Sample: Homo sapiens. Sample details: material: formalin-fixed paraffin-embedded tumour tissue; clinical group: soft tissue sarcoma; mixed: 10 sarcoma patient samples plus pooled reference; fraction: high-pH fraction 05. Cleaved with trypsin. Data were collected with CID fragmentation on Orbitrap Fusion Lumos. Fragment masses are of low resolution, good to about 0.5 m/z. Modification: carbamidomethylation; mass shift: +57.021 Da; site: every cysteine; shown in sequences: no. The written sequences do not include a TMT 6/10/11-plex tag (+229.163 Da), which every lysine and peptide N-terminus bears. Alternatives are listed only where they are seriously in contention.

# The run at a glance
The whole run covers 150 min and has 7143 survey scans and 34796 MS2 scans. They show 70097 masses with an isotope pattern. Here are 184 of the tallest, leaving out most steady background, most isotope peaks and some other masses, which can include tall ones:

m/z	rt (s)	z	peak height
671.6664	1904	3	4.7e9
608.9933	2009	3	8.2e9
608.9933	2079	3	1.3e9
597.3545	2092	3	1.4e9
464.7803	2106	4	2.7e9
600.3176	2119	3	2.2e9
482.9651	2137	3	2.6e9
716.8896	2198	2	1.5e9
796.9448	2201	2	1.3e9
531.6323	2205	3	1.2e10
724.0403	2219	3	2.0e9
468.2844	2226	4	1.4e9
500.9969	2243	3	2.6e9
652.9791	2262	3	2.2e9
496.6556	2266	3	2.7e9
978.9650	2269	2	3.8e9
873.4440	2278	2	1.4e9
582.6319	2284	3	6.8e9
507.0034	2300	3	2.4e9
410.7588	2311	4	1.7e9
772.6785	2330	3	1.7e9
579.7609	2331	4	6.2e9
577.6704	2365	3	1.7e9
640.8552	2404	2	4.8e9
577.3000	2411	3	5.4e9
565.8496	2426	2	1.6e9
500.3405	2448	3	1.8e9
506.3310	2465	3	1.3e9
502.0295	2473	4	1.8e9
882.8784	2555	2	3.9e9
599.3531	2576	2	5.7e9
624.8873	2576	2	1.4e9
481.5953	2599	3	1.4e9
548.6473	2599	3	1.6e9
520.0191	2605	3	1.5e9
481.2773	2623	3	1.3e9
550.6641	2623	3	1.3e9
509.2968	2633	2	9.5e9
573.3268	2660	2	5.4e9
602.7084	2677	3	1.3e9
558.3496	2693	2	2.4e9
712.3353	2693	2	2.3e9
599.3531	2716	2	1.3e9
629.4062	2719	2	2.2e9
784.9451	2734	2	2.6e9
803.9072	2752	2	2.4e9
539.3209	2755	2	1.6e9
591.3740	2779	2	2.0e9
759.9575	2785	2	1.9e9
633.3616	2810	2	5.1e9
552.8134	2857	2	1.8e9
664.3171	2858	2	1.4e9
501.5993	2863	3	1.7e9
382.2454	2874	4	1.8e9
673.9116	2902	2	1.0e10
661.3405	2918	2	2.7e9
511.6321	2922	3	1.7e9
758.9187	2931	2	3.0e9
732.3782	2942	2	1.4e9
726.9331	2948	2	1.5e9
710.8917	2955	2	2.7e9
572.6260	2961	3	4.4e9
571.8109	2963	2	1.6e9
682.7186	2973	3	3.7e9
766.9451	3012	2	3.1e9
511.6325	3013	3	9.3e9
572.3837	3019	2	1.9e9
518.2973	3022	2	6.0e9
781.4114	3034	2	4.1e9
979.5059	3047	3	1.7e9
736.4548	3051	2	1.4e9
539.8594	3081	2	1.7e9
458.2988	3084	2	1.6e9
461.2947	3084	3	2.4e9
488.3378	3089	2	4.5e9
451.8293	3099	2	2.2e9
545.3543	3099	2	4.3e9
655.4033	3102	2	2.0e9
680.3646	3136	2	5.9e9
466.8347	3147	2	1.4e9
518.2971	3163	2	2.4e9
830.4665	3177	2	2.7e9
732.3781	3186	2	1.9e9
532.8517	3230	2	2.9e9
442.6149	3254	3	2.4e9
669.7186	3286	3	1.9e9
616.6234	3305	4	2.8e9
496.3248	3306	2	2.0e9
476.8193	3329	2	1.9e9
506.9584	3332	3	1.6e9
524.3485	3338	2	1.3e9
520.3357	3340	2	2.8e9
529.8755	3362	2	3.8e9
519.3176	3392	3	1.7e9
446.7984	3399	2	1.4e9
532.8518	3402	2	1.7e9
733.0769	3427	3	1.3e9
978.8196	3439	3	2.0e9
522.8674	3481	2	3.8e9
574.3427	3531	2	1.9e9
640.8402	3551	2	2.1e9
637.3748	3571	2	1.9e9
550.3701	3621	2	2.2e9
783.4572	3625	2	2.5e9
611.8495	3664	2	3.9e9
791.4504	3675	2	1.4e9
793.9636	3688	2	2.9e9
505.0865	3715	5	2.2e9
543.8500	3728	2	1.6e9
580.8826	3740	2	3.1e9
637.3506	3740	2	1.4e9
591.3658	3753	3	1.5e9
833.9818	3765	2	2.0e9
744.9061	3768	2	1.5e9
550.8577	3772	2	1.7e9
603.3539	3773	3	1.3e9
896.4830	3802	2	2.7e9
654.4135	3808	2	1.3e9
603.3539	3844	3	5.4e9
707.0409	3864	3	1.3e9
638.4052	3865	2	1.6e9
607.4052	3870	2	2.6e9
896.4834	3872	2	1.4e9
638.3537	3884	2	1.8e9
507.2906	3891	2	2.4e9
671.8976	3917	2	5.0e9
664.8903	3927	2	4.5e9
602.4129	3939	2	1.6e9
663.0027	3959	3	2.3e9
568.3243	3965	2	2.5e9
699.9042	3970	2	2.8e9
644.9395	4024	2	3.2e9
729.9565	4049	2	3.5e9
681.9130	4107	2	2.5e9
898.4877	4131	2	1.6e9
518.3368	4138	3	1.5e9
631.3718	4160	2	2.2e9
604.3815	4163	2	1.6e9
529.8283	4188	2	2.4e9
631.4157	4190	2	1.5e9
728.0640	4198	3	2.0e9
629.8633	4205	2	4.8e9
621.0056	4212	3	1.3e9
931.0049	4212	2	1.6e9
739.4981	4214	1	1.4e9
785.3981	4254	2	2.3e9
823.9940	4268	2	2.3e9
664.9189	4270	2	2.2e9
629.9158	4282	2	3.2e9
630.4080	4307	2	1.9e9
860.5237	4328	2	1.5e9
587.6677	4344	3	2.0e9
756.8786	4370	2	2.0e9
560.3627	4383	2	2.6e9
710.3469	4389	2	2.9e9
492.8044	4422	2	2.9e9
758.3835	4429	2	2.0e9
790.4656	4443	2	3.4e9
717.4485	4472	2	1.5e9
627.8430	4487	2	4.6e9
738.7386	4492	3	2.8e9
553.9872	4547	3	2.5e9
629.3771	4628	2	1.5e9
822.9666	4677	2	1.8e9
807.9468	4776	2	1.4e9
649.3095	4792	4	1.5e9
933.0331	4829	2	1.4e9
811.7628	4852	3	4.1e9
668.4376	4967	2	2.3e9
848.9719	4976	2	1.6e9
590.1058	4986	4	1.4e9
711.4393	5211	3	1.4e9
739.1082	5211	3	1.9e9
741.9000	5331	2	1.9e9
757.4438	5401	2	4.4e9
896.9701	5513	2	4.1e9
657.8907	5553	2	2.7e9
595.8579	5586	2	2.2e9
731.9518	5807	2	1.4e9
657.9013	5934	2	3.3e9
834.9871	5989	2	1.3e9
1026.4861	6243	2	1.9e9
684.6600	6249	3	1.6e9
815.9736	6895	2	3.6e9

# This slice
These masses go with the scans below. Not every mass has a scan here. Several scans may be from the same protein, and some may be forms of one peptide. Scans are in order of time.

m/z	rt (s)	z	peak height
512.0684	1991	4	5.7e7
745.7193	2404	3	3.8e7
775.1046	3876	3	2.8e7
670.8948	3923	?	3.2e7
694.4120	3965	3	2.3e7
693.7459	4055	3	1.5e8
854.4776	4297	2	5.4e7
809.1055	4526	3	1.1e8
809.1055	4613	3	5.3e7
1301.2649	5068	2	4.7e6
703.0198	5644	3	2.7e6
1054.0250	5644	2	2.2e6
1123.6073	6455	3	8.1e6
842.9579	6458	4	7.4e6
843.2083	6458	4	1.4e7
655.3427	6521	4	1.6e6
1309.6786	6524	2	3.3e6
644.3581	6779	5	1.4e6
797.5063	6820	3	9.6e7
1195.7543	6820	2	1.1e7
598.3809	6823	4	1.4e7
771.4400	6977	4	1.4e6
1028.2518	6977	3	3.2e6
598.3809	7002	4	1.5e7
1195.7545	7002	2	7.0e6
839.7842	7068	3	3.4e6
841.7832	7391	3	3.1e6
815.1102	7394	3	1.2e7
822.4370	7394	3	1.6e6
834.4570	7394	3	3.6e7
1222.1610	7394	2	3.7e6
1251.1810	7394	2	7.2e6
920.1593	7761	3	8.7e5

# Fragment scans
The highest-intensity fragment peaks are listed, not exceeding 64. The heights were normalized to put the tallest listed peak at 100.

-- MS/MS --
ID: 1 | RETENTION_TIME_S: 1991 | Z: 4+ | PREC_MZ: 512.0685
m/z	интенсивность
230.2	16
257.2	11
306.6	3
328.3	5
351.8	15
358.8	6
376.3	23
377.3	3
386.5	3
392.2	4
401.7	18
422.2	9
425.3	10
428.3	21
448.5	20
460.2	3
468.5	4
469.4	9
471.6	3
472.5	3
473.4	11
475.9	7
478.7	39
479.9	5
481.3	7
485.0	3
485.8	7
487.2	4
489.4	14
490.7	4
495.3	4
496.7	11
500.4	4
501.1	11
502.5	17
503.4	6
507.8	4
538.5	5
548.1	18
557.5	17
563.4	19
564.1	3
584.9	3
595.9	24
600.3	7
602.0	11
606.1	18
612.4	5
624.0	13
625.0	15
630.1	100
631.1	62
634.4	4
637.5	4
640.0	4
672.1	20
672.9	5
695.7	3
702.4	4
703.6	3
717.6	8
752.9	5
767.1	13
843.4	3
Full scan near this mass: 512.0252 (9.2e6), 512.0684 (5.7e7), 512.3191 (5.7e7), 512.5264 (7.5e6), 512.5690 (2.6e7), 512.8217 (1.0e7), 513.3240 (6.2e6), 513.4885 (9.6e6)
Proposed sequence: KDKE(me)ACVHK, moderate, 75% or KD(me)KEACVHK, very weak, 15%
Same sequence; the site is what is uncertain.
Source protein: Serotransferrin (TF, P02787)
Fragment ions, assuming the first: 257.2 y2++; 351.8 b2++; 376.3 y1; 377.3 y1 isotope; 422.2 y5++; 478.7 b6+++; 557.5 b8+++; 602.0 b4++; 612.4 y3; 637.5 b5++; 702.4 b2; 717.6 b6++; 767.1 b7++; 843.4 y5

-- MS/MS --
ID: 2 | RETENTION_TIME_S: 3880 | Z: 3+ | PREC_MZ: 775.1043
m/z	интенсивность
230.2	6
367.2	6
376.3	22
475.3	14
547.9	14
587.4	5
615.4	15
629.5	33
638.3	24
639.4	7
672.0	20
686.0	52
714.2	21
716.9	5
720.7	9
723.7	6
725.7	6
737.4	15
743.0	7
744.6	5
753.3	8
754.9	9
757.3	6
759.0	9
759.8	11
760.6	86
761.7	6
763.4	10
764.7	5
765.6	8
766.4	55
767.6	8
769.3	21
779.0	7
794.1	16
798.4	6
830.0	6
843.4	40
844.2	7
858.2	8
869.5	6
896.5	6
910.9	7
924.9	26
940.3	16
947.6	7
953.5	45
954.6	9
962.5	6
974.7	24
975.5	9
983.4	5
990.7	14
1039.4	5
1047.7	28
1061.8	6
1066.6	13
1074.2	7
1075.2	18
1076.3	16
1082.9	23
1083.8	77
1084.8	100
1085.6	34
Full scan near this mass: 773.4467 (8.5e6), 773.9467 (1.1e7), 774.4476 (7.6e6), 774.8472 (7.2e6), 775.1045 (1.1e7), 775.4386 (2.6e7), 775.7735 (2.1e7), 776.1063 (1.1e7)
Proposed sequence: NTYEKYLGEEYVK, very strong, 99%
Source protein: Serotransferrin (TF, P02787)
Fragment ions: 376.3 y1; 475.3 y2; 547.9 b5++; 615.4 y8++; 629.5 b6++; 638.3 y3; 639.4 y3 isotope; 686.0 b7++; 737.4 b4; 769.3 precursor-H2O+++; 779.0 b9++; 794.1 y9++; 843.4 b10++; 896.5 y5; 924.9 b11++; 940.3 y11++; 953.5 y6; 954.6 y6 isotope; 974.7 b12++; 990.7 y12++; 1066.6 y7

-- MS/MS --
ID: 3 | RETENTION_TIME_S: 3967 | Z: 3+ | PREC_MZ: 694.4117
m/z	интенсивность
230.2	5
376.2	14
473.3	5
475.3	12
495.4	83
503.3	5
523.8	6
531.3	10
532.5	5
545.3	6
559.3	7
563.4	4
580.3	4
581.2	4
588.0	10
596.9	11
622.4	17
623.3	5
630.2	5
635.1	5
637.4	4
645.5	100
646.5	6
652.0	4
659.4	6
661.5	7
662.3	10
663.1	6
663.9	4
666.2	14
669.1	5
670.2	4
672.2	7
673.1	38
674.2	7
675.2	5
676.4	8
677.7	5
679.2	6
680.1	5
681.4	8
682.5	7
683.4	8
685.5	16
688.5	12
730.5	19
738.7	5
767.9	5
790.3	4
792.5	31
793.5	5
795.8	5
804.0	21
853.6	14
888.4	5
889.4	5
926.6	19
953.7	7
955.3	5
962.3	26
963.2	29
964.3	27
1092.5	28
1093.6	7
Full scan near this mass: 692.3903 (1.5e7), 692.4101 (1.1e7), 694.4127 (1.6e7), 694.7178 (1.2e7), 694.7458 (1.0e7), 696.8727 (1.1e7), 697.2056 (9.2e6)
Proposed sequence: unassigned

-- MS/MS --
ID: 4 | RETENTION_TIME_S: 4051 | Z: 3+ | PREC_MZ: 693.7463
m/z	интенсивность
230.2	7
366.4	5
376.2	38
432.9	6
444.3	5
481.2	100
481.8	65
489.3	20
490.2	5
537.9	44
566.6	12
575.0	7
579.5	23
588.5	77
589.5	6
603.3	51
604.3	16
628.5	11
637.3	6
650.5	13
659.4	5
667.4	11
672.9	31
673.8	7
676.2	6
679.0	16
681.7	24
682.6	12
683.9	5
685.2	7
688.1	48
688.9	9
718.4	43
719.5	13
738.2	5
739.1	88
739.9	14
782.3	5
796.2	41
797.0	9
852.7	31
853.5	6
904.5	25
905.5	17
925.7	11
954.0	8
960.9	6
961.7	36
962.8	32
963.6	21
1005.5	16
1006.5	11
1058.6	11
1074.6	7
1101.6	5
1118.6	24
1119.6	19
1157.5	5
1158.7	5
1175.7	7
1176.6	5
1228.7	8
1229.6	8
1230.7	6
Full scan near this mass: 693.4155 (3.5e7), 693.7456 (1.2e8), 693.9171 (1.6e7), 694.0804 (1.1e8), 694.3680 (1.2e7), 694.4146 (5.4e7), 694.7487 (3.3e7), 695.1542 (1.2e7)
Proposed sequence: none found

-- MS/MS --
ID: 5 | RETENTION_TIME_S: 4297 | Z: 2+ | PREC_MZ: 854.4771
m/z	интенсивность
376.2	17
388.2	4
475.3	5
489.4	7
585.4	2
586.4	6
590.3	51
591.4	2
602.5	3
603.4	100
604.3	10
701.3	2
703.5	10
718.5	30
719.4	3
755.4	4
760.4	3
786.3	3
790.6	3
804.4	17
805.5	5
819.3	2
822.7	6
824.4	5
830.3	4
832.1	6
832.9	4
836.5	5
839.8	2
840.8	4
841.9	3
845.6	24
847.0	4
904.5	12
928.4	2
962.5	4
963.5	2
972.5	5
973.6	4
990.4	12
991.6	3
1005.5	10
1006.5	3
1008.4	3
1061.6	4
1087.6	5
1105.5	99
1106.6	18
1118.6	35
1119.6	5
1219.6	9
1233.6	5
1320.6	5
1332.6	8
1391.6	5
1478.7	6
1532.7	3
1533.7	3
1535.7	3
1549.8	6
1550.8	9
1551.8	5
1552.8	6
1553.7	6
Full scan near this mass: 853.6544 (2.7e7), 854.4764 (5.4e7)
Proposed sequence: SASDLTWDNLK, very strong, 99%
Source protein: Serotransferrin (TF, P02787)
Fragment ions: 376.2 y1; 388.2 b2; 475.3 b3; 489.4 y2; 585.4 y3-H2O; 586.4 y3-NH3; 590.3 b4; 591.4 b4 isotope; 603.4 y3; 604.3 y3 isotope; 701.3 y4-NH3; 703.5 b5; 718.5 y4; 719.4 y4 isotope; 786.3 b6-H2O; 804.4 b6; 805.5 b6 isotope; 845.6 precursor-H2O++; 904.5 y5; 962.5 a7; 972.5 b7-H2O; 973.6 b7-H2O isotope; 990.4 b7; 991.6 b7 isotope; 1005.5 y6; 1006.5 y6 isotope; 1087.6 b8-H2O; 1105.5 b8; 1106.6 b8 isotope; 1118.6 y7; 1119.6 y7 isotope; 1219.6 b9; 1233.6 y8; 1320.6 y9; 1332.6 b10; 1391.6 y10

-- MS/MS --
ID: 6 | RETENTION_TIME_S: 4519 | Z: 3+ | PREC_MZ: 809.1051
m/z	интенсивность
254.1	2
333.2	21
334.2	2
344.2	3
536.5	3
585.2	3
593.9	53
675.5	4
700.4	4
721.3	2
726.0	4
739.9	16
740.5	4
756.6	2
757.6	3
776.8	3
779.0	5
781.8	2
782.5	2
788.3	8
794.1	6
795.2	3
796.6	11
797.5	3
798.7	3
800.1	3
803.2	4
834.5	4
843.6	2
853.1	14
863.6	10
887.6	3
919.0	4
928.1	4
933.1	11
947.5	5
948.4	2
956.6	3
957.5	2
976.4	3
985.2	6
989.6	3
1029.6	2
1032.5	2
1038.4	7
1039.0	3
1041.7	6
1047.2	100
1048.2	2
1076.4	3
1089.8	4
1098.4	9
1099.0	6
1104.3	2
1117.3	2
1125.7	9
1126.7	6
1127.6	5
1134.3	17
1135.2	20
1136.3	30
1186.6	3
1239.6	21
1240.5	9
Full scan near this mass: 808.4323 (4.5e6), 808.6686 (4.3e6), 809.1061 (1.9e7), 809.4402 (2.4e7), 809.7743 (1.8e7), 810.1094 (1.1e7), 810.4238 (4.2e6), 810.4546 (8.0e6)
Proposed sequence: no peptide assigned

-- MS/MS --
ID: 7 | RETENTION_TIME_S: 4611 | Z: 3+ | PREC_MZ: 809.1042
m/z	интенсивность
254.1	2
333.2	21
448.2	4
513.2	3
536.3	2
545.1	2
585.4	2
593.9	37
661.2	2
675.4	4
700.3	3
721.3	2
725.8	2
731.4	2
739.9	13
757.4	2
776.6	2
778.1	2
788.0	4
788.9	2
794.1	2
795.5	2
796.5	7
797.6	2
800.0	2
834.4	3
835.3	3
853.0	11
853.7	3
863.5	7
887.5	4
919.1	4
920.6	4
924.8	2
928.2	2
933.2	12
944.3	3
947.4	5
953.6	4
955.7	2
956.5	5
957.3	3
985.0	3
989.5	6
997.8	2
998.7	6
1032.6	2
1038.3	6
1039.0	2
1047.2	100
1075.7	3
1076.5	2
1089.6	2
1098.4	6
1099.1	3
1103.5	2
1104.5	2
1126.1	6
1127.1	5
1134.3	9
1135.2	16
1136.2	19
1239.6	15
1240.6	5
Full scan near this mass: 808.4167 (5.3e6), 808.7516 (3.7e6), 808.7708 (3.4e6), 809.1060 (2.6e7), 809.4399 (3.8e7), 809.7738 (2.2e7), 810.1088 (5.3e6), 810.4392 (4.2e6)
Proposed sequence: unidentified

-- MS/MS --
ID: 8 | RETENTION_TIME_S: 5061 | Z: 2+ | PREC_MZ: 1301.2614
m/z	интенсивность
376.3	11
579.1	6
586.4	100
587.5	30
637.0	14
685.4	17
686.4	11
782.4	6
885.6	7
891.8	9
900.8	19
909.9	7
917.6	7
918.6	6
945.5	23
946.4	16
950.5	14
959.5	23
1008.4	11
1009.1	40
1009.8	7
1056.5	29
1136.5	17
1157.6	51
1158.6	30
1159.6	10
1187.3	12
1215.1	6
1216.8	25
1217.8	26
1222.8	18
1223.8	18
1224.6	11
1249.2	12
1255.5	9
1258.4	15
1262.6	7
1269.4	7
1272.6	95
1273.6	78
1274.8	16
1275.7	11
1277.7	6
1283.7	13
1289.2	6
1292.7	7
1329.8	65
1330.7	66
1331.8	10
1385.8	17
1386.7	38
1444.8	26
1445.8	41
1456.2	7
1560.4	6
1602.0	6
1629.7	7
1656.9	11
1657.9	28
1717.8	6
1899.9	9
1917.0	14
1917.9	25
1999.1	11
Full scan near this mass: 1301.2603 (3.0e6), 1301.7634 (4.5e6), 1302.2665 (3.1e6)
Proposed sequence: TCPKPDDLPFSTVVPLK, very strong, 99%
Source protein: Beta-2-glycoprotein 1 (APOH, P02749)
Fragment ions: 376.3 y1; 586.4 y3; 587.5 y3 isotope; 685.4 y4; 885.6 y6; 917.6 a4; 945.5 b4; 946.4 b4 isotope; 1157.6 b6; 1158.6 b6 isotope; 1216.8 y9; 1255.5 b7-NH3; 1272.6 b7; 1273.6 b7 isotope; 1329.8 y10; 1330.7 y10 isotope; 1385.8 b8; 1444.8 y11; 1602.0 a10; 1656.9 y13; 1917.0 b13; 1999.1 b14-NH3

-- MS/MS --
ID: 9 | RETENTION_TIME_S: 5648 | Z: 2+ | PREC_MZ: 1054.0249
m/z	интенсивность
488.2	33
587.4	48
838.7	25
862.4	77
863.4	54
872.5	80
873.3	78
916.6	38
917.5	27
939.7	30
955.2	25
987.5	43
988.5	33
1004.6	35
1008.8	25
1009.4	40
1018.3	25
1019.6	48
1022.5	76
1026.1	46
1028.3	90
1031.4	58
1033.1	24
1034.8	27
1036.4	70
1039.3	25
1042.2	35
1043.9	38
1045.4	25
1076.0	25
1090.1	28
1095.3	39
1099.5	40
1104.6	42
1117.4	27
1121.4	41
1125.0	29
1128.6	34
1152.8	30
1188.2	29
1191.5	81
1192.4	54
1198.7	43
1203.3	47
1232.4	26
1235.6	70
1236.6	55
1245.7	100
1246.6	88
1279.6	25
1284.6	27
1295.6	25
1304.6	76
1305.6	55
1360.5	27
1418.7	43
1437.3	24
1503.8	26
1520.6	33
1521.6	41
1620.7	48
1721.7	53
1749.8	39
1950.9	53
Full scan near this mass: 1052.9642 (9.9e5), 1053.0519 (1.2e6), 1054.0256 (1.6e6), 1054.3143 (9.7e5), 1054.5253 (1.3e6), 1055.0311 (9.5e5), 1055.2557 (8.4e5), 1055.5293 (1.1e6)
Proposed sequence: EEVCDEEALLGMDLVR, strong, 90%
Source protein: Secernin-3 (SCRN3, Q0VDG4)
Fragment ions: 488.2 b2; 587.4 b3; 862.4 b5; 863.4 b5 isotope; 916.6 y8; 917.5 y8 isotope; 987.5 y9; 988.5 y9 isotope; 1191.5 b8; 1192.4 b8 isotope; 1245.7 y11; 1246.6 y11 isotope; 1304.6 b9; 1305.6 b9 isotope; 1503.8 y13-NH3; 1520.6 y13

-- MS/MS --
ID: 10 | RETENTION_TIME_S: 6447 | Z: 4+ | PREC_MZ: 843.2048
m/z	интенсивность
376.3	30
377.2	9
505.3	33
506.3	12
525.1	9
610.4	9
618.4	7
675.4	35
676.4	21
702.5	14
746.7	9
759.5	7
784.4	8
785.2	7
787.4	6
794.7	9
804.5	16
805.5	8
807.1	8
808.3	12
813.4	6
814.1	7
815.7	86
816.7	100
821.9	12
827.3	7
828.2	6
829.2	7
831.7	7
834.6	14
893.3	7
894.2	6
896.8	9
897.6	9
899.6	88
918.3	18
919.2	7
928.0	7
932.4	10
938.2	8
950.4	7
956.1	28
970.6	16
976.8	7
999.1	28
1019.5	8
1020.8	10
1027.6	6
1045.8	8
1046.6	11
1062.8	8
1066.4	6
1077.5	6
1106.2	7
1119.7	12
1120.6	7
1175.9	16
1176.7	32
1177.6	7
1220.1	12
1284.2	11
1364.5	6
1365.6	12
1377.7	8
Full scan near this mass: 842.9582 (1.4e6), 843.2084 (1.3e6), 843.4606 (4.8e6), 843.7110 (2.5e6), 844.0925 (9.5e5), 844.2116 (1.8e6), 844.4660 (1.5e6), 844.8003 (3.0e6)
Proposed sequence: DGIEPGHIPGTVN(deam)IPFTDFLSQEGLEK, very weak, 35%
Source protein: 3-mercaptopyruvate sulfurtransferase (MPST, P25325), if the peptide is right
Fragment ions: 376.3 y1; 377.2 y1 isotope; 505.3 y2; 506.3 y2 isotope; 525.1 b8++; 618.4 y3; 675.4 y4; 759.5 b13++; 787.4 y5-NH3; 804.5 y5; 805.5 y5 isotope; 807.1 b14-H2O++; 815.7 b14++; 821.9 y12++; 932.4 y6; 938.2 b16++; 1019.5 y7; 1119.7 b19++; 1175.9 b20++; 1220.1 b21++; 1377.7 y10-NH3

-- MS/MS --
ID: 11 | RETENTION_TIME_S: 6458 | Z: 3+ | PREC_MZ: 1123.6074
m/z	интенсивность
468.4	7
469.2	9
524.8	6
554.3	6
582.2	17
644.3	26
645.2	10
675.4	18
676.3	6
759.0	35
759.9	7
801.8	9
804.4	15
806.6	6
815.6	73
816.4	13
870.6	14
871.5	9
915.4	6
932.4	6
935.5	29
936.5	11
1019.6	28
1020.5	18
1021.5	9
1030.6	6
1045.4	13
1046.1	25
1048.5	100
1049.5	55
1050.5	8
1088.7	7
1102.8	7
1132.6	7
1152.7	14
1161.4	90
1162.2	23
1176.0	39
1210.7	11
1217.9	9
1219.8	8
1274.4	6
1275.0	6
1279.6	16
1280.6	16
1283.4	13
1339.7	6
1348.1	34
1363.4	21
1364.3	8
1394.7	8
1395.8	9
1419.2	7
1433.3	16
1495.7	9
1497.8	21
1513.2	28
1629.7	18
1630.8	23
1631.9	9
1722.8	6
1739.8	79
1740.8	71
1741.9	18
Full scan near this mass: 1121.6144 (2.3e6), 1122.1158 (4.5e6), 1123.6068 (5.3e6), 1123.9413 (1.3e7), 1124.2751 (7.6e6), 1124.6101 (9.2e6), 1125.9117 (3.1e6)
Proposed sequence: DGIEPGHIPGTVNIPFTDFLSQEGLEK, very strong, 99%
Source protein: 3-mercaptopyruvate sulfurtransferase (MPST, P25325)
Fragment ions: 468.4 b7++; 524.8 b8++; 644.3 b4; 645.2 b4 isotope; 675.4 y4; 676.3 y4 isotope; 759.0 b13++; 804.4 y5; 806.6 b14-H2O++; 815.6 b14++; 870.6 y13++; 915.4 y6-NH3; 932.4 y6; 935.5 b7; 936.5 b7 isotope; 1019.6 y7; 1030.6 b8-H2O; 1045.4 b18++; 1048.5 b8; 1049.5 b8 isotope; 1132.6 y8; 1161.4 y19++; 1176.0 b20++; 1217.9 y20++; 1279.6 y9; 1280.6 y9 isotope; 1283.4 b22++; 1348.1 b23++; 1363.4 y23++; 1394.7 y10; 1495.7 y11; 1513.2 y26++; 1629.7 b14; 1630.8 b14 isotope; 1722.8 y13-NH3; 1739.8 y13; 1740.8 y13 isotope

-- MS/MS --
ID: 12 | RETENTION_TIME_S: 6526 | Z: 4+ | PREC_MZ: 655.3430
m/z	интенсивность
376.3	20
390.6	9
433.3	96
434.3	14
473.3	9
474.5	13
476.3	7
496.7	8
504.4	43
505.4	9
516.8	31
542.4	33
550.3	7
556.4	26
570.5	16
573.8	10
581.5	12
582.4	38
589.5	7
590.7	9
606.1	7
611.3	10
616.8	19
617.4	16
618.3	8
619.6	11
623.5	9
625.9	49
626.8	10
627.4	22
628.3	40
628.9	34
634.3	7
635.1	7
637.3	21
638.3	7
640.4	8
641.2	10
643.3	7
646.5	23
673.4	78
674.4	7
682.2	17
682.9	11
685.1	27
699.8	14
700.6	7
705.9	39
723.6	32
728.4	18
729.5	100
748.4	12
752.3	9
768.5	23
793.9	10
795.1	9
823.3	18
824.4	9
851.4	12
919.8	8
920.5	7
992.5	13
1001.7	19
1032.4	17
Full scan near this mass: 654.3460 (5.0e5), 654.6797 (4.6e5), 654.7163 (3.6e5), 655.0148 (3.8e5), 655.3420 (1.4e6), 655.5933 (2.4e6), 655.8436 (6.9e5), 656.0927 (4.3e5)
Proposed sequence: IMN(deam)GEADAMSLDGGFVYIAGK, strong, 95%
Source protein: Serotransferrin (TF, P02787)
Fragment ions: 376.3 y1; 433.3 y2; 434.3 y2 isotope; 504.4 y3; 505.4 y3 isotope; 542.4 y8++; 582.4 b9++; 589.5 b3; 616.8 b10-H2O++; 617.4 y4; 625.9 b10++; 628.3 y10++; 673.4 b11-H2O++; 685.1 y11++; 728.4 y12++; 768.5 b13++; 793.9 y13++; 992.5 b17-H2O++; 1001.7 b17++; 1032.4 b8

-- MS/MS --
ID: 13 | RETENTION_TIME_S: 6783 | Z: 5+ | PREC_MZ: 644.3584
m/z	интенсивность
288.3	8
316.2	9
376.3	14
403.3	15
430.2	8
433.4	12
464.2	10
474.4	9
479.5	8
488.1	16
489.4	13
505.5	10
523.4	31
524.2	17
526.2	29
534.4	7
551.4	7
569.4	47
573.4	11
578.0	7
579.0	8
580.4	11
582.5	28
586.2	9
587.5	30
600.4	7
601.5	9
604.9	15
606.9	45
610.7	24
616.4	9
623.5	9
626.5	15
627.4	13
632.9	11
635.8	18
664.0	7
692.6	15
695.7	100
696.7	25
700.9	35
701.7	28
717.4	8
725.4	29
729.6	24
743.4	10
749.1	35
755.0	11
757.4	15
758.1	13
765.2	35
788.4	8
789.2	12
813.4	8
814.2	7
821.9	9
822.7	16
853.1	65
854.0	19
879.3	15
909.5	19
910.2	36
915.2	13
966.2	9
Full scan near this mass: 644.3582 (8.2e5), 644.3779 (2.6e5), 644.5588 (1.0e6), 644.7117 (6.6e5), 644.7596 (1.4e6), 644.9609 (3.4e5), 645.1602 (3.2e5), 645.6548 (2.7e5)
Proposed sequence: SMGGKEDLIWELLNQAQEHFGK, very strong, 99%
Source protein: Serotransferrin (TF, P02787)
Fragment ions: 376.3 y1; 433.4 y2; 523.4 y7++; 534.4 a4; 580.4 y3; 582.5 b7++; 587.5 y8++; 695.7 b9++; 700.9 y10++; 717.4 y4; 757.4 y11++; 788.4 b10++; 821.9 y12++; 853.1 b11++; 909.5 b12++; 915.2 y13++; 966.2 b13++

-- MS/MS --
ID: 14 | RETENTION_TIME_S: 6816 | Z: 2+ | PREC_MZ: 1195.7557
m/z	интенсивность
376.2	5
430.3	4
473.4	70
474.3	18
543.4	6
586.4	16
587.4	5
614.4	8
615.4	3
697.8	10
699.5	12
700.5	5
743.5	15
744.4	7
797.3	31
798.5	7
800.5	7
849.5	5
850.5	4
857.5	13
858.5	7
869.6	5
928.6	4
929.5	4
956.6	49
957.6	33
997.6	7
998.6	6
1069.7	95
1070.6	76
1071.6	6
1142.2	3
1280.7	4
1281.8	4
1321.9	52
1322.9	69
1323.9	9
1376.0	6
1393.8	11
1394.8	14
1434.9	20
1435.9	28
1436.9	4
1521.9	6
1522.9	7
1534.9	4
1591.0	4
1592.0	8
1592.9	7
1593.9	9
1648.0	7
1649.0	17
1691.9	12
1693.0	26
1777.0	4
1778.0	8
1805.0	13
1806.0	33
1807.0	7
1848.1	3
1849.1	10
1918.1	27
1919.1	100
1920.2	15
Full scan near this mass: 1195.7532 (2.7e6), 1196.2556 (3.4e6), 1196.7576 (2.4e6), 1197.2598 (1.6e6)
Proposed sequence: VTIAQ(deam)GGVLPNIQAVLLPK, very strong, 99%
Source protein: Histone H2AX (H2AX, P16104) (or a close relative)
Fragment ions: 376.2 y1; 430.3 b2; 473.4 y2; 474.3 y2 isotope; 543.4 b3; 586.4 y3; 587.4 y3 isotope; 614.4 b4; 615.4 b4 isotope; 699.5 y4; 700.5 y4 isotope; 743.5 b5; 744.4 b5 isotope; 800.5 b6; 857.5 b7; 858.5 b7 isotope; 869.6 y6; 928.6 a8; 956.6 b8; 957.6 b8 isotope; 997.6 y7; 998.6 y7 isotope; 1069.7 b9; 1070.6 b9 isotope; 1280.7 b11; 1281.8 b11 isotope; 1321.9 y10; 1393.8 b12; 1434.9 y11; 1521.9 b13; 1522.9 b13 isotope; 1591.0 y13; 1592.9 b14; 1648.0 y14; 1691.9 b15; 1805.0 b16; 1848.1 y16; 1918.1 b17

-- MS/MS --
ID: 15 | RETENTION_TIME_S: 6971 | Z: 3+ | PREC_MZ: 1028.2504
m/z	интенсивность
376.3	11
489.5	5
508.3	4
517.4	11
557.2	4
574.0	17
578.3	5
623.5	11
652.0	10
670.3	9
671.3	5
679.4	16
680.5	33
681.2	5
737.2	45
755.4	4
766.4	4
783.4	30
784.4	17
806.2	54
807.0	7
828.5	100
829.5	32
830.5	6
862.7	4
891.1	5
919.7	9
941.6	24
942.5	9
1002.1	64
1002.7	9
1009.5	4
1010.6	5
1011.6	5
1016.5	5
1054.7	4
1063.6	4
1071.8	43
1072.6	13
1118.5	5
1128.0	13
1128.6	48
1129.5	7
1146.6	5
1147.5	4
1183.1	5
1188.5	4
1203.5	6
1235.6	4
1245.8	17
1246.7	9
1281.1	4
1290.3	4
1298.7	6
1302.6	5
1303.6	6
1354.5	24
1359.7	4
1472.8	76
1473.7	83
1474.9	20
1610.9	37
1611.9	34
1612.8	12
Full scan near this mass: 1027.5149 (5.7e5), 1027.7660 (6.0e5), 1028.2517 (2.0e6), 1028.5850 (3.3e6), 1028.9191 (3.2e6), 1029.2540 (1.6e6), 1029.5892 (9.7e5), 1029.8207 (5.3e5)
Proposed sequence: NAYTPQEIVGGIPDSEQLLPELLK, very strong, 99%
Source protein: N-acetylgalactosamine-6-sulfatase (GALNS, P34059)
Fragment ions: 376.3 y1; 489.5 y2; 517.4 b7++; 574.0 b8++; 578.3 b3; 623.5 b9++; 652.0 b10++; 679.4 b4; 680.5 b11++; 737.2 b12++; 806.2 y12++; 828.5 y5; 829.5 y5 isotope; 862.7 y13++; 891.1 y14++; 919.7 y15++; 941.6 y6; 942.5 y6 isotope; 1054.7 y7; 1071.8 b18++; 1128.0 b19++; 1146.6 b8; 1147.5 b8 isotope; 1245.8 b9; 1246.7 b9 isotope; 1302.6 b10; 1354.5 b23++; 1359.7 b11; 1472.8 b12; 1473.7 b12 isotope; 1610.9 y12; 1611.9 y12 isotope

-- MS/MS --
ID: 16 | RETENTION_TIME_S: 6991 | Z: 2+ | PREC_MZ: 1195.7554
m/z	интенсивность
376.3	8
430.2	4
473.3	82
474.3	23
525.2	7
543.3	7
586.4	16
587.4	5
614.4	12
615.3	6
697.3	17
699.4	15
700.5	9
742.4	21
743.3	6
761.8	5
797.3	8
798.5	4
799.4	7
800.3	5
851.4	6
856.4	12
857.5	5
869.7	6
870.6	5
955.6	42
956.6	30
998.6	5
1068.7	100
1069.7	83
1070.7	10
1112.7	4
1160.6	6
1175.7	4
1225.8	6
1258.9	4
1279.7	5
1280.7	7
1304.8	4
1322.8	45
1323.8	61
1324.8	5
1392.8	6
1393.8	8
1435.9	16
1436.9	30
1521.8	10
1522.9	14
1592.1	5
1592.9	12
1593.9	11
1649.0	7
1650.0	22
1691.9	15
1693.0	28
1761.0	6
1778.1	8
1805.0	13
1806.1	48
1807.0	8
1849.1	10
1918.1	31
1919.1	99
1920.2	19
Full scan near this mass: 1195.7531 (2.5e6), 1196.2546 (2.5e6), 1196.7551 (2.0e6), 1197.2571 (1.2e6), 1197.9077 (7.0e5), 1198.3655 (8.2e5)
Same precursor as scan 14, but 3 min later. A modification may sit on another residue here, which would move the fragments between the two sites. Recurring here: that scan's b15, b16, b17, y1, y2, y3, y4 and y6.
Proposed sequence: VTIAQGGVLPNIQ(deam)AVLLPK, moderate, 80% or VTIAQGGVLPN(deam)IQAVLLPK, very weak, 20%
Same sequence; the site is what is uncertain.
Source protein: Histone H2AX (H2AX, P16104) (or a close relative)
Fragment ions, assuming the first: 376.3 y1; 430.2 b2; 473.3 y2; 474.3 y2 isotope; 525.2 b3-H2O; 543.3 b3; 586.4 y3; 587.4 y3 isotope; 614.4 b4; 615.3 b4 isotope; 699.4 y4; 700.5 y4 isotope; 742.4 b5; 743.3 b5 isotope; 799.4 b6; 800.3 b6 isotope; 856.4 b7; 857.5 b7 isotope; 869.7 y6; 955.6 b8; 956.6 b8 isotope; 998.6 y7; 1068.7 b9; 1069.7 b9 isotope; 1225.8 y9; 1279.7 b11; 1304.8 y10-H2O; 1322.8 y10; 1392.8 b12; 1435.9 y11; 1521.8 b13; 1592.1 y13; 1592.9 b14; 1593.9 b14 isotope; 1649.0 y14; 1691.9 b15; 1805.0 b16; 1918.1 b17

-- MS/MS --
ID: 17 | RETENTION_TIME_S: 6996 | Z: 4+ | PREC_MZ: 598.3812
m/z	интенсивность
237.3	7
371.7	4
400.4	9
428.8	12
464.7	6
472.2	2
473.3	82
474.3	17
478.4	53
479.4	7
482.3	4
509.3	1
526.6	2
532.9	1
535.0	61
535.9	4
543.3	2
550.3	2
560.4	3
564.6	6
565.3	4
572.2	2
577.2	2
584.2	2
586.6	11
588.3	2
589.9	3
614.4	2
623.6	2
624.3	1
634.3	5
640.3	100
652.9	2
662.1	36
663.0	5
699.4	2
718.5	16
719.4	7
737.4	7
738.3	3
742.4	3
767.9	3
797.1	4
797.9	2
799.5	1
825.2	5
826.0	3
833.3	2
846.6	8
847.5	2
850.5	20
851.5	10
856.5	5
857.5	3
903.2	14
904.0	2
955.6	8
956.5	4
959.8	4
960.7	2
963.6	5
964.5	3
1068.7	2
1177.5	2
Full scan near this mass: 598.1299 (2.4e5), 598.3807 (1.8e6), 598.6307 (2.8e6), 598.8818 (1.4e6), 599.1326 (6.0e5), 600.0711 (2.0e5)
Same neutral mass as scan 14, at another charge, but 3 min later. A modification may sit on another residue here, which would move the fragments between the two sites. Recurring here: that scan's b3, b4, y2 and y3.
Proposed sequence: VTIAQGGVLPNIQ(deam)AVLLPK, moderate, 70% or VTIAQGGVLPN(deam)IQAVLLPK, very weak, 25%
Same sequence; the site is what is uncertain.
Source protein: Histone H2AX (H2AX, P16104) (or a close relative)
Fragment ions, assuming the first: 237.3 y2++; 428.8 b7++; 473.3 y2; 474.3 y2 isotope; 478.4 b8++; 535.0 b9++; 543.3 b3; 586.6 y3; 614.4 b4; 640.3 b11++; 662.1 y10++; 718.5 y11++; 742.4 b5; 825.2 y14++; 846.6 b15++; 856.5 b7; 857.5 b7 isotope; 903.2 b16++; 955.6 b8; 956.5 b8 isotope; 959.8 b17++; 1068.7 b9

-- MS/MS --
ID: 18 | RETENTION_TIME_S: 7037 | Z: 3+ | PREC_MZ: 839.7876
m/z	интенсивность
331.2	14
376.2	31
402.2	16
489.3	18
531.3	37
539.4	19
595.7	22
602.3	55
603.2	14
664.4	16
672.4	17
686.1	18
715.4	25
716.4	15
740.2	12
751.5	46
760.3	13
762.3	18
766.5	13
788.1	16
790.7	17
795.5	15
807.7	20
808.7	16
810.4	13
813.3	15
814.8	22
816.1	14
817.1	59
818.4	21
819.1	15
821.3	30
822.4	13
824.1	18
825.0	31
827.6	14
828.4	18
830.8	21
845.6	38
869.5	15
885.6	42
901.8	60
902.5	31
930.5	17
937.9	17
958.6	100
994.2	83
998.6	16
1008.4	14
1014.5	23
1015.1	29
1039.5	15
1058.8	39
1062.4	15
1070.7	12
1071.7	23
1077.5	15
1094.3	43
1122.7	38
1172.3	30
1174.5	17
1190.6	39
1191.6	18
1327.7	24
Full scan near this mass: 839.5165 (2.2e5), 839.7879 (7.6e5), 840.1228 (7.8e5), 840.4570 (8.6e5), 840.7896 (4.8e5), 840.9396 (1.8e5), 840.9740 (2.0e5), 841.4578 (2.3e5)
Proposed sequence: TQTSDPAM(ox)LPTMIGLLAEAGVR, very strong, 99%
Source protein: D-3-phosphoglycerate dehydrogenase (PHGDH, O43175)
Fragment ions: 331.2 y3 or b1; 402.2 y4; 531.3 y5; 602.3 y6; 603.2 y6 isotope; 664.4 y13++; 686.1 b11-H2O++; 715.4 y7; 716.4 y7 isotope; 751.5 b12-H2O++; 760.3 b12++; 762.3 b5; 817.1 b13++; 828.4 y8; 845.6 b14++; 885.6 y9; 901.8 b15++; 930.5 b7; 958.6 b16++; 994.2 b17++; 998.6 y10; 1058.8 b18++; 1077.5 b8; 1094.3 b19++ or y21++; 1122.7 b20++; 1172.3 b21++; 1190.6 b9; 1191.6 b9 isotope; 1327.7 y13

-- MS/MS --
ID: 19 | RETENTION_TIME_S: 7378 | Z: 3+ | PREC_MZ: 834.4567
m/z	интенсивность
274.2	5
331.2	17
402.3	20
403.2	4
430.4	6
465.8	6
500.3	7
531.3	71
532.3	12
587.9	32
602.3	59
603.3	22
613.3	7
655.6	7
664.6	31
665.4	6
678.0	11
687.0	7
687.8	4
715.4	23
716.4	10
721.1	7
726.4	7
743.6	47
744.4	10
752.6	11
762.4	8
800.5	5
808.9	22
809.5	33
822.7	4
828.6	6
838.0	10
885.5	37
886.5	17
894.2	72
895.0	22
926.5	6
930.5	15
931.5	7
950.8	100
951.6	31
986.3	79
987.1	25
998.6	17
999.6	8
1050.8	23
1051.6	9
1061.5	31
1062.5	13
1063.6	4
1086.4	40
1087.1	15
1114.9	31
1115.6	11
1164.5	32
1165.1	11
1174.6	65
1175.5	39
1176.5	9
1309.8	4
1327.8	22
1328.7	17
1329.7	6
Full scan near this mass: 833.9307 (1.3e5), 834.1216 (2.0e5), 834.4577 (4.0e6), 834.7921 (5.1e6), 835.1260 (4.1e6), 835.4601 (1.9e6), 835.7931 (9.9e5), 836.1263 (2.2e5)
Relative to scan 18, the neutral mass is about 15.99 Da lighter. Shared peaks include that scan's y5, y6, y7, y8, y9, y10, y13 and y13++. Moved by the same mass, divided by the ion's charge: that scan's b8 to 1061.5, b9 to 1174.6, b12++ to 752.6, b13++ to 808.9, b15++ to 894.2.
Proposed sequence: TQTSDPAMLPTMIGLLAEAGVR, very strong, 99%
Source protein: D-3-phosphoglycerate dehydrogenase (PHGDH, O43175)
Fragment ions: 274.2 y2; 331.2 y3 or b1; 402.3 y4; 403.2 y4 isotope; 430.4 b6++; 465.8 b7++; 531.3 y5; 587.9 b9++; 602.3 y6; 603.3 y6 isotope; 655.6 y13-H2O++; 664.6 y13++; 678.0 b11-H2O++; 687.0 b11++; 715.4 y7; 716.4 y7 isotope; 721.1 y14++; 743.6 b12-H2O++; 752.6 b12++; 762.4 b5; 808.9 b13++; 828.6 y8; 885.5 y9; 886.5 y9 isotope; 894.2 b15++; 930.5 b7; 931.5 b7 isotope; 950.8 b16++; 986.3 b17++; 998.6 y10; 999.6 y10 isotope; 1050.8 b18++; 1061.5 b8; 1062.5 b8 isotope; 1086.4 y21++ or b19++; 1114.9 b20++; 1164.5 b21++; 1174.6 b9; 1175.5 b9 isotope; 1309.8 y13-H2O; 1327.8 y13; 1328.7 y13 isotope

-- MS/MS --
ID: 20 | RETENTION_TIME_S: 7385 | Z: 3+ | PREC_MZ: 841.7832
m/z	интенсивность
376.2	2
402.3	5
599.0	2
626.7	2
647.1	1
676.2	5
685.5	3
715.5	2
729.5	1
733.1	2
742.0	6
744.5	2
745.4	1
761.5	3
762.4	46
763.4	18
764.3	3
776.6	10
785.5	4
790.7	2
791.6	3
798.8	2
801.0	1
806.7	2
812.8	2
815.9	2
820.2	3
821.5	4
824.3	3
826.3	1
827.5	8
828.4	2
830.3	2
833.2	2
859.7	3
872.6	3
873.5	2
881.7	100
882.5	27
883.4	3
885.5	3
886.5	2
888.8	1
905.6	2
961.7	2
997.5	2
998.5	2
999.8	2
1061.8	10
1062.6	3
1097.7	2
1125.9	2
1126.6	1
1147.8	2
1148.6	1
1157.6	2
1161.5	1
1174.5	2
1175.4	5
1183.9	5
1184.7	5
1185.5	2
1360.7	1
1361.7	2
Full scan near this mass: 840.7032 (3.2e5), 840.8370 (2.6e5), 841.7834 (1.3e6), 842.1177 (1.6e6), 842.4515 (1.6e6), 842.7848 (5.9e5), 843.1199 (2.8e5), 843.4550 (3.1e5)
Proposed sequence: no confident match

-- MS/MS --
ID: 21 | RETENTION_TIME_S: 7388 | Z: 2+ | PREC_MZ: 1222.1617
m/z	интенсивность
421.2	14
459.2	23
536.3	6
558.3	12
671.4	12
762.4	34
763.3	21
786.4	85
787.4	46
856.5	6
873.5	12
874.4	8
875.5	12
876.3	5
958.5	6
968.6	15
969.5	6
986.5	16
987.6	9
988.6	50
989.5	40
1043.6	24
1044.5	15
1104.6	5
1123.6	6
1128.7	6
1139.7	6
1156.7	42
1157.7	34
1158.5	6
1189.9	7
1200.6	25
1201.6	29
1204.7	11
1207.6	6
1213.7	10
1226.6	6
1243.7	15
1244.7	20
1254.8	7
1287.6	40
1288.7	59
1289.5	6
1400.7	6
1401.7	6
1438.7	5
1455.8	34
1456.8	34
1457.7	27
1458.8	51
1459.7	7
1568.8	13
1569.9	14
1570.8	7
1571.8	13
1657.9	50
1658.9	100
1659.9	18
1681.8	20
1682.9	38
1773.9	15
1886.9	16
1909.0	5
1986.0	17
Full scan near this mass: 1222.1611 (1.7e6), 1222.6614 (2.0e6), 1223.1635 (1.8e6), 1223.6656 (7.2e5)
Proposed sequence: NDVLDSLGISPDLLPEDFVR, very strong, 99%
Source protein: SUMO-activating enzyme subunit 1 (SAE1, Q9UBE0)
Fragment ions: 421.2 y3; 459.2 b2; 536.3 y4; 558.3 b3; 671.4 b4; 762.4 y6; 763.3 y6 isotope; 786.4 b5; 787.4 b5 isotope; 856.5 b6-NH3; 873.5 b6; 874.4 b6 isotope; 875.5 y7; 876.3 y7 isotope; 958.5 a7; 968.6 b7-H2O; 986.5 b7; 987.6 b7 isotope; 988.6 y8; 989.5 y8 isotope; 1043.6 b8; 1044.5 b8 isotope; 1128.7 a9; 1139.7 b9-NH3; 1156.7 b9; 1157.7 b9 isotope; 1200.6 y10; 1226.6 b10-NH3; 1243.7 b10; 1287.6 y11; 1400.7 y12; 1438.7 b12-NH3; 1455.8 b12; 1456.8 b12 isotope; 1457.7 y13; 1568.8 b13; 1569.9 b13 isotope; 1657.9 y15; 1681.8 b14

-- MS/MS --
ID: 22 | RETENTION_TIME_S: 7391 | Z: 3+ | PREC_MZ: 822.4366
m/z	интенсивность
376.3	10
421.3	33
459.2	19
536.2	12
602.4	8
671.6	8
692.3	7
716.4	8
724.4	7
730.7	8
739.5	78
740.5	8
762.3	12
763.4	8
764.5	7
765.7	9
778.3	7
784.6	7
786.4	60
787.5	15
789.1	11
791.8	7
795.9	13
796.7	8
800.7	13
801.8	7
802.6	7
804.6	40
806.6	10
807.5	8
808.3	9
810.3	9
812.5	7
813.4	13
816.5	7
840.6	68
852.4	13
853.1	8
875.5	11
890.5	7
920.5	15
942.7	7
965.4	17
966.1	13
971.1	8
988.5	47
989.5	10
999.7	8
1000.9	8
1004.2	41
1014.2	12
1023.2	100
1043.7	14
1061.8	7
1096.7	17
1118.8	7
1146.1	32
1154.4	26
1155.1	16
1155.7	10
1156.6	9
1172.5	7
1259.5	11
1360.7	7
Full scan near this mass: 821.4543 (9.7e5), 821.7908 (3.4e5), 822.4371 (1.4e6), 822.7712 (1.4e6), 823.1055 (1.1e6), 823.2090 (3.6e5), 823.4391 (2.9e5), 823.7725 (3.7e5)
Compared with scan 21, the neutral mass is about 21.98 Da heavier. Shared peaks include that scan's b2, b5, y3, y4, y6, y7 and y8.
Proposed sequence: NDVLDSLGISPDLLPEDFVR with a sodium ion in place of a proton (+21.982 Da); the site is not settled, strong, 90%
Source protein: SUMO-activating enzyme subunit 1 (SAE1, Q9UBE0)
Fragment ions: 421.3 y3; 459.2 b2; 536.2 y4; 739.5 b12++; 762.3 y6; 763.4 y6 isotope; 786.4 b5; 787.5 b5 isotope; 795.9 b13++; 816.5 precursor-H2O+++; 840.6 y15++; 852.4 b14++; 875.5 y7; 965.4 b16++; 988.5 y8; 989.5 y8 isotope; 1004.2 y18++; 1014.2 b17-H2O++; 1023.2 b17++; 1096.7 b18++; 1146.1 b19++

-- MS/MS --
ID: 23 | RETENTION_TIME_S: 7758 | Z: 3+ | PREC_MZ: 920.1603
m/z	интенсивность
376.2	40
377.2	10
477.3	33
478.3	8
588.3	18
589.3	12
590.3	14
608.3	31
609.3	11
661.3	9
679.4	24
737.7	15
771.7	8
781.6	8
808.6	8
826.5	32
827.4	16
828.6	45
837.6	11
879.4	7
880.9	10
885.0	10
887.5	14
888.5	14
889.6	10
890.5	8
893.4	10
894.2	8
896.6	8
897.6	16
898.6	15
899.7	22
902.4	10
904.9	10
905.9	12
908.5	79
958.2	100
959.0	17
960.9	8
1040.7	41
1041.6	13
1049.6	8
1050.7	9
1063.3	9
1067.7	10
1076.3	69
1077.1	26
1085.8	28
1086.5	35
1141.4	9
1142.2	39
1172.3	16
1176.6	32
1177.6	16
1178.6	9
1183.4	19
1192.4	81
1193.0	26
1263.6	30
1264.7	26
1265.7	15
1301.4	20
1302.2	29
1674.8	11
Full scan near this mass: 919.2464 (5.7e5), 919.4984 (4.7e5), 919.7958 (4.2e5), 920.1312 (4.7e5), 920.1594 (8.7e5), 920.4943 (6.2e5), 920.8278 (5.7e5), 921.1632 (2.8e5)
Proposed sequence: N(deam)NNDN(deam)IFLSPLSISTAFAMTK, very weak, 20% or N(deam)NN(deam)DNIFLSPLSISTAFAMTK, very weak, 20% or N(deam)N(deam)NDNIFLSPLSISTAFAMTK, very weak, 20% or NNN(deam)DN(deam)IFLSPLSISTAFAMTK, very weak, 15%
Same sequence; the site is what is uncertain.
Source protein: Antithrombin-III (SERPINC1, P41361, Bos taurus), a common contaminant, if the peptide is right
Fragment ions, assuming the first: 376.2 y1; 377.2 y1 isotope; 477.3 y2; 478.3 y2 isotope; 590.3 y3-H2O; 608.3 y3; 609.3 y3 isotope; 661.3 y4-H2O; 679.4 y4; 737.7 b11++; 808.6 y5-H2O; 826.5 y5; 827.4 y5 isotope; 828.6 b13-H2O++; 837.6 b13++; 879.4 y6-H2O; 880.9 b14++; 897.6 y6; 958.2 b16-H2O++; 1040.7 b17++; 1063.3 b7; 1076.3 b18++; 1176.6 b8; 1177.6 b8 isotope; 1192.4 b20++; 1263.6 b9; 1264.7 b9 isotope

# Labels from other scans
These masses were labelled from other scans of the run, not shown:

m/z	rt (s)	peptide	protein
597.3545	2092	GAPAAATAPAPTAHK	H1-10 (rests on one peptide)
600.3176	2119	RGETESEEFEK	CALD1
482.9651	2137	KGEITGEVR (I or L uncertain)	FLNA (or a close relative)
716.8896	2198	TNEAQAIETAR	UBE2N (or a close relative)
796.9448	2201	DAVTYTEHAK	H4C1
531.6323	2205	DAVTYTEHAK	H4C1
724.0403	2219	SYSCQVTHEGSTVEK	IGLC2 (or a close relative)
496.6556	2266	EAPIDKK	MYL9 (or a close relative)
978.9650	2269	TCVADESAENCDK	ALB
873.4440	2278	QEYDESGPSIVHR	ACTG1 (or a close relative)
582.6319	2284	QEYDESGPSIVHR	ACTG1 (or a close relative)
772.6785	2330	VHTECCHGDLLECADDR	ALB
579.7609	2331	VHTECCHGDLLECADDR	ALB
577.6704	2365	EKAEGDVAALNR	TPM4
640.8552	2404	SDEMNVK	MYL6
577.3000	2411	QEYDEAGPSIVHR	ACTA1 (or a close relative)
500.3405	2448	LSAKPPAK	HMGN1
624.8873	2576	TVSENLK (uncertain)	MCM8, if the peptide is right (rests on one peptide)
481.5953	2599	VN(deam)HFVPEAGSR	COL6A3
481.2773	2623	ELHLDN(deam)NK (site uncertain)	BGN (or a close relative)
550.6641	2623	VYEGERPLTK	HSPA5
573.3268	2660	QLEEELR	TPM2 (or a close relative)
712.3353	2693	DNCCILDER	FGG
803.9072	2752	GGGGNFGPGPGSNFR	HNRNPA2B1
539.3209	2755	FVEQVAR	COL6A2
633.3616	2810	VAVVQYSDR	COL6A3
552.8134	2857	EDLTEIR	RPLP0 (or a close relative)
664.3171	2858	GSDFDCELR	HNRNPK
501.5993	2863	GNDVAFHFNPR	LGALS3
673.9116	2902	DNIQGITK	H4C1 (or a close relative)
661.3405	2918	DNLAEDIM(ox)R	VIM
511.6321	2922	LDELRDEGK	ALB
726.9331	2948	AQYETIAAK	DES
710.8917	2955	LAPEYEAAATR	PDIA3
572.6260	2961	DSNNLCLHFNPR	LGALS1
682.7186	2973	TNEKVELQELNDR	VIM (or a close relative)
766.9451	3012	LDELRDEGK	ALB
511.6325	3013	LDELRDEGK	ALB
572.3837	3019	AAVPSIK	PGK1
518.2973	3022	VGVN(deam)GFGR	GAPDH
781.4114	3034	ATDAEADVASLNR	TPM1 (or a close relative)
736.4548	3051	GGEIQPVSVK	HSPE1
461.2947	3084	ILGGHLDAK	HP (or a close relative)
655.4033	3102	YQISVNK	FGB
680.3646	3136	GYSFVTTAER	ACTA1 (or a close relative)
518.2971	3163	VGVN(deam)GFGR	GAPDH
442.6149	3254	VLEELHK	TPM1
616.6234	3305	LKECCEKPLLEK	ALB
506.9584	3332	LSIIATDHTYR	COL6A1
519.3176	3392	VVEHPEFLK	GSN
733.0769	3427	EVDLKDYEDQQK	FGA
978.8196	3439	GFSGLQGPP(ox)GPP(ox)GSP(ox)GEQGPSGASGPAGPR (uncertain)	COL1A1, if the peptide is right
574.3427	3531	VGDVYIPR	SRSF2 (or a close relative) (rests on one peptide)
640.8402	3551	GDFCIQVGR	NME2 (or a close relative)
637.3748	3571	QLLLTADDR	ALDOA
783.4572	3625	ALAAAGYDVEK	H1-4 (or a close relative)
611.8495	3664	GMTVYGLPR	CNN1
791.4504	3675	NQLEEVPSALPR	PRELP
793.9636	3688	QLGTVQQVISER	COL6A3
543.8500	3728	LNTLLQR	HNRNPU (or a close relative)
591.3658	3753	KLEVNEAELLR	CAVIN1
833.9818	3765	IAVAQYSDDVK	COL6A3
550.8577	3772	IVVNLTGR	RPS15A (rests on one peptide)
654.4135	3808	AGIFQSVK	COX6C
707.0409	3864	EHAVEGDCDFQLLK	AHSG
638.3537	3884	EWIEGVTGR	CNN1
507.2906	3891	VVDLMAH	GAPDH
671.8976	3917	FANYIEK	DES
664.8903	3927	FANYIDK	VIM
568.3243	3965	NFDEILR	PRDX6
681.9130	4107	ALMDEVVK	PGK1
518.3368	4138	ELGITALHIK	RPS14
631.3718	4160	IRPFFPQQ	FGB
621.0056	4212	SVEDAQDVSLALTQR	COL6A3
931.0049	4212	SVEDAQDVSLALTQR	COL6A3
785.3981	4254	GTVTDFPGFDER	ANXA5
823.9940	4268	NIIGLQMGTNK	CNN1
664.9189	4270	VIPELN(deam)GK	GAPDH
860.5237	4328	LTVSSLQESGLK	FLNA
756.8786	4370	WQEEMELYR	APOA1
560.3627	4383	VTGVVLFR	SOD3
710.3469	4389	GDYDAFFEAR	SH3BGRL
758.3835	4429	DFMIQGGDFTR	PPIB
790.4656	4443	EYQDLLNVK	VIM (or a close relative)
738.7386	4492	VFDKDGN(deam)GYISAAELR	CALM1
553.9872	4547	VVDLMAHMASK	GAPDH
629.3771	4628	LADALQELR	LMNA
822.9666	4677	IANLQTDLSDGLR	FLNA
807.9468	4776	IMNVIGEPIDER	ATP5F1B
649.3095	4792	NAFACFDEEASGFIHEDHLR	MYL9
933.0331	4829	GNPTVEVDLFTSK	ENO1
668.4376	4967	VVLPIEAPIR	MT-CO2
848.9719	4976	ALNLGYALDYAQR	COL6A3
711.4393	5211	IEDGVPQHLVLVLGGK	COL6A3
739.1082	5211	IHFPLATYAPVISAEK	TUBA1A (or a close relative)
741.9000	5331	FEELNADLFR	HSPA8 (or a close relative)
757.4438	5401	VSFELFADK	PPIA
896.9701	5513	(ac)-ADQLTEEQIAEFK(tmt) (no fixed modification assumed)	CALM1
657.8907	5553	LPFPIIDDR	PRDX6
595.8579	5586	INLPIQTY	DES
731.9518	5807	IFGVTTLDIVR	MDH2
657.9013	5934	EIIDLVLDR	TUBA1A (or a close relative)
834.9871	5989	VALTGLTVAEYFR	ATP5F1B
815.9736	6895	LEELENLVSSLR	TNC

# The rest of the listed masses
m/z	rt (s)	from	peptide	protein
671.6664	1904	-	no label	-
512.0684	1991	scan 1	KDKE(me)ACVHK (site uncertain)	TF
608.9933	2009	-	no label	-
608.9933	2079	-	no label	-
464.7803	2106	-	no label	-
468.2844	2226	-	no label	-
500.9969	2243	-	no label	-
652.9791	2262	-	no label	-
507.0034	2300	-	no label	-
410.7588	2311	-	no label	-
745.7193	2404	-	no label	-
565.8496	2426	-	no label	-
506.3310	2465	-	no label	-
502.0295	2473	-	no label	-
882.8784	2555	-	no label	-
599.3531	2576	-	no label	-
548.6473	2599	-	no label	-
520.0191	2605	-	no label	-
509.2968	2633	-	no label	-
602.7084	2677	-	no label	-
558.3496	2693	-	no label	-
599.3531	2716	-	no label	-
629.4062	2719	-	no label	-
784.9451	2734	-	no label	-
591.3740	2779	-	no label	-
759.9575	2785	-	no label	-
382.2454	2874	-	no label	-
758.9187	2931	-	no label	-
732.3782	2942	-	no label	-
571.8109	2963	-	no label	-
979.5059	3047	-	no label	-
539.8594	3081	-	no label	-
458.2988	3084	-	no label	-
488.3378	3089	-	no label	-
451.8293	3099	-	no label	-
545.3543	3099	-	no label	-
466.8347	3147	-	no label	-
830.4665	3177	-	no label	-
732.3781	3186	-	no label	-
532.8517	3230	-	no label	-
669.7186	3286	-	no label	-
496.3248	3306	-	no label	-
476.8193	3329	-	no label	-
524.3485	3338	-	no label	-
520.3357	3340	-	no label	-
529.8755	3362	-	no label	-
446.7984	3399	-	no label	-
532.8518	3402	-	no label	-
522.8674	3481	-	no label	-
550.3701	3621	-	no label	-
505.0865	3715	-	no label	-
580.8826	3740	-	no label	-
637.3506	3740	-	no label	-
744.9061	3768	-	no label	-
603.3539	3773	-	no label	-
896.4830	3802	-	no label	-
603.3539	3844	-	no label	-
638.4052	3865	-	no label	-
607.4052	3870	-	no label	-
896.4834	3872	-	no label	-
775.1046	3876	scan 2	NTYEKYLGEEYVK	TF
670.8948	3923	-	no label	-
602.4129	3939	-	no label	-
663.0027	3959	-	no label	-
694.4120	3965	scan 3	no label	-
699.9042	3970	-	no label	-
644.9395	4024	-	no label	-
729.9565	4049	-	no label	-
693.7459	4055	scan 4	no label	-
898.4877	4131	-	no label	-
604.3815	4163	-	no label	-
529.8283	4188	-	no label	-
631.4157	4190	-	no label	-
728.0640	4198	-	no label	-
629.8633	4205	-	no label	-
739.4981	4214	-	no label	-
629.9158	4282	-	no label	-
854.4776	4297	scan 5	SASDLTWDNLK	TF
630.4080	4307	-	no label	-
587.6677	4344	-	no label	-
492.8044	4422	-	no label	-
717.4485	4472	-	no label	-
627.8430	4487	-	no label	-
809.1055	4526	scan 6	no label	-
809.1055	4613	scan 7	no label	-
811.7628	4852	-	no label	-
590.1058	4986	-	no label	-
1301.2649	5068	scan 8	TCPKPDDLPFSTVVPLK	APOH
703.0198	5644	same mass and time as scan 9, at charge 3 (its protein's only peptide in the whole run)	EEVCDEEALLGMDLVR	SCRN3 (rests on one peptide)
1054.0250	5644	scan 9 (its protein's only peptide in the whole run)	EEVCDEEALLGMDLVR	SCRN3 (rests on one peptide)
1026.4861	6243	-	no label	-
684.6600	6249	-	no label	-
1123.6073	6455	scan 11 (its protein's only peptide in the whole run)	DGIEPGHIPGTVNIPFTDFLSQEGLEK	MPST (rests on one peptide)
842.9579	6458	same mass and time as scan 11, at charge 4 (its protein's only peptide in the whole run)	DGIEPGHIPGTVNIPFTDFLSQEGLEK	MPST (rests on one peptide)
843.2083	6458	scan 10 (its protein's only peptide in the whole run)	DGIEPGHIPGTVN(deam)IPFTDFLSQEGLEK (only a guess)	MPST, if the peptide is right (rests on one peptide)
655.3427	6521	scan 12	IMN(deam)GEADAMSLDGGFVYIAGK	TF
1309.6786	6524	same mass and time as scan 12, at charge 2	IMN(deam)GEADAMSLDGGFVYIAGK	TF
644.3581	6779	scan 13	SMGGKEDLIWELLNQAQEHFGK	TF
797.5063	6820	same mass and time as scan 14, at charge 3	VTIAQ(deam)GGVLPNIQAVLLPK	H2AX (or a close relative)
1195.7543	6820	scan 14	VTIAQ(deam)GGVLPNIQAVLLPK	H2AX (or a close relative)
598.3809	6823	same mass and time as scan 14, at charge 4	VTIAQ(deam)GGVLPNIQAVLLPK	H2AX (or a close relative)
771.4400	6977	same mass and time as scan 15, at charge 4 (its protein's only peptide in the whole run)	NAYTPQEIVGGIPDSEQLLPELLK	GALNS (rests on one peptide)
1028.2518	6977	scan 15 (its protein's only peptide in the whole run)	NAYTPQEIVGGIPDSEQLLPELLK	GALNS (rests on one peptide)
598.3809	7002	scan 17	VTIAQGGVLPNIQ(deam)AVLLPK (site uncertain)	H2AX (or a close relative)
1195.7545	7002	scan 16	VTIAQGGVLPNIQ(deam)AVLLPK (site uncertain)	H2AX (or a close relative)
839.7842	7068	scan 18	TQTSDPAM(ox)LPTMIGLLAEAGVR	PHGDH
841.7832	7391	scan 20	no label	-
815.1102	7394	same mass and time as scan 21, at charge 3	NDVLDSLGISPDLLPEDFVR	SAE1
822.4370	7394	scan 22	NDVLDSLGISPDLLPEDFVR + a sodium ion in place of a proton (+21.982 Da) (site open)	SAE1
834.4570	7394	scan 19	TQTSDPAMLPTMIGLLAEAGVR	PHGDH
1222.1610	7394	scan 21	NDVLDSLGISPDLLPEDFVR	SAE1
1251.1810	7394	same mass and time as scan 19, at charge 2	TQTSDPAMLPTMIGLLAEAGVR	PHGDH
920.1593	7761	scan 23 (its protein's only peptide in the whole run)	N(deam)NNDN(deam)IFLSPLSISTAFAMTK (only a guess)	SERPINC1 of Bos taurus, a contaminant, if the peptide is right (rests on one peptide)

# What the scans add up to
- Scans 1, 2, 5, 12 and 13: 5 peptides of Serotransferrin (TF, P02787). These scans cover residues 274-295, 400-420, 454-464, 610-618 and 664-676 of its 698 residues.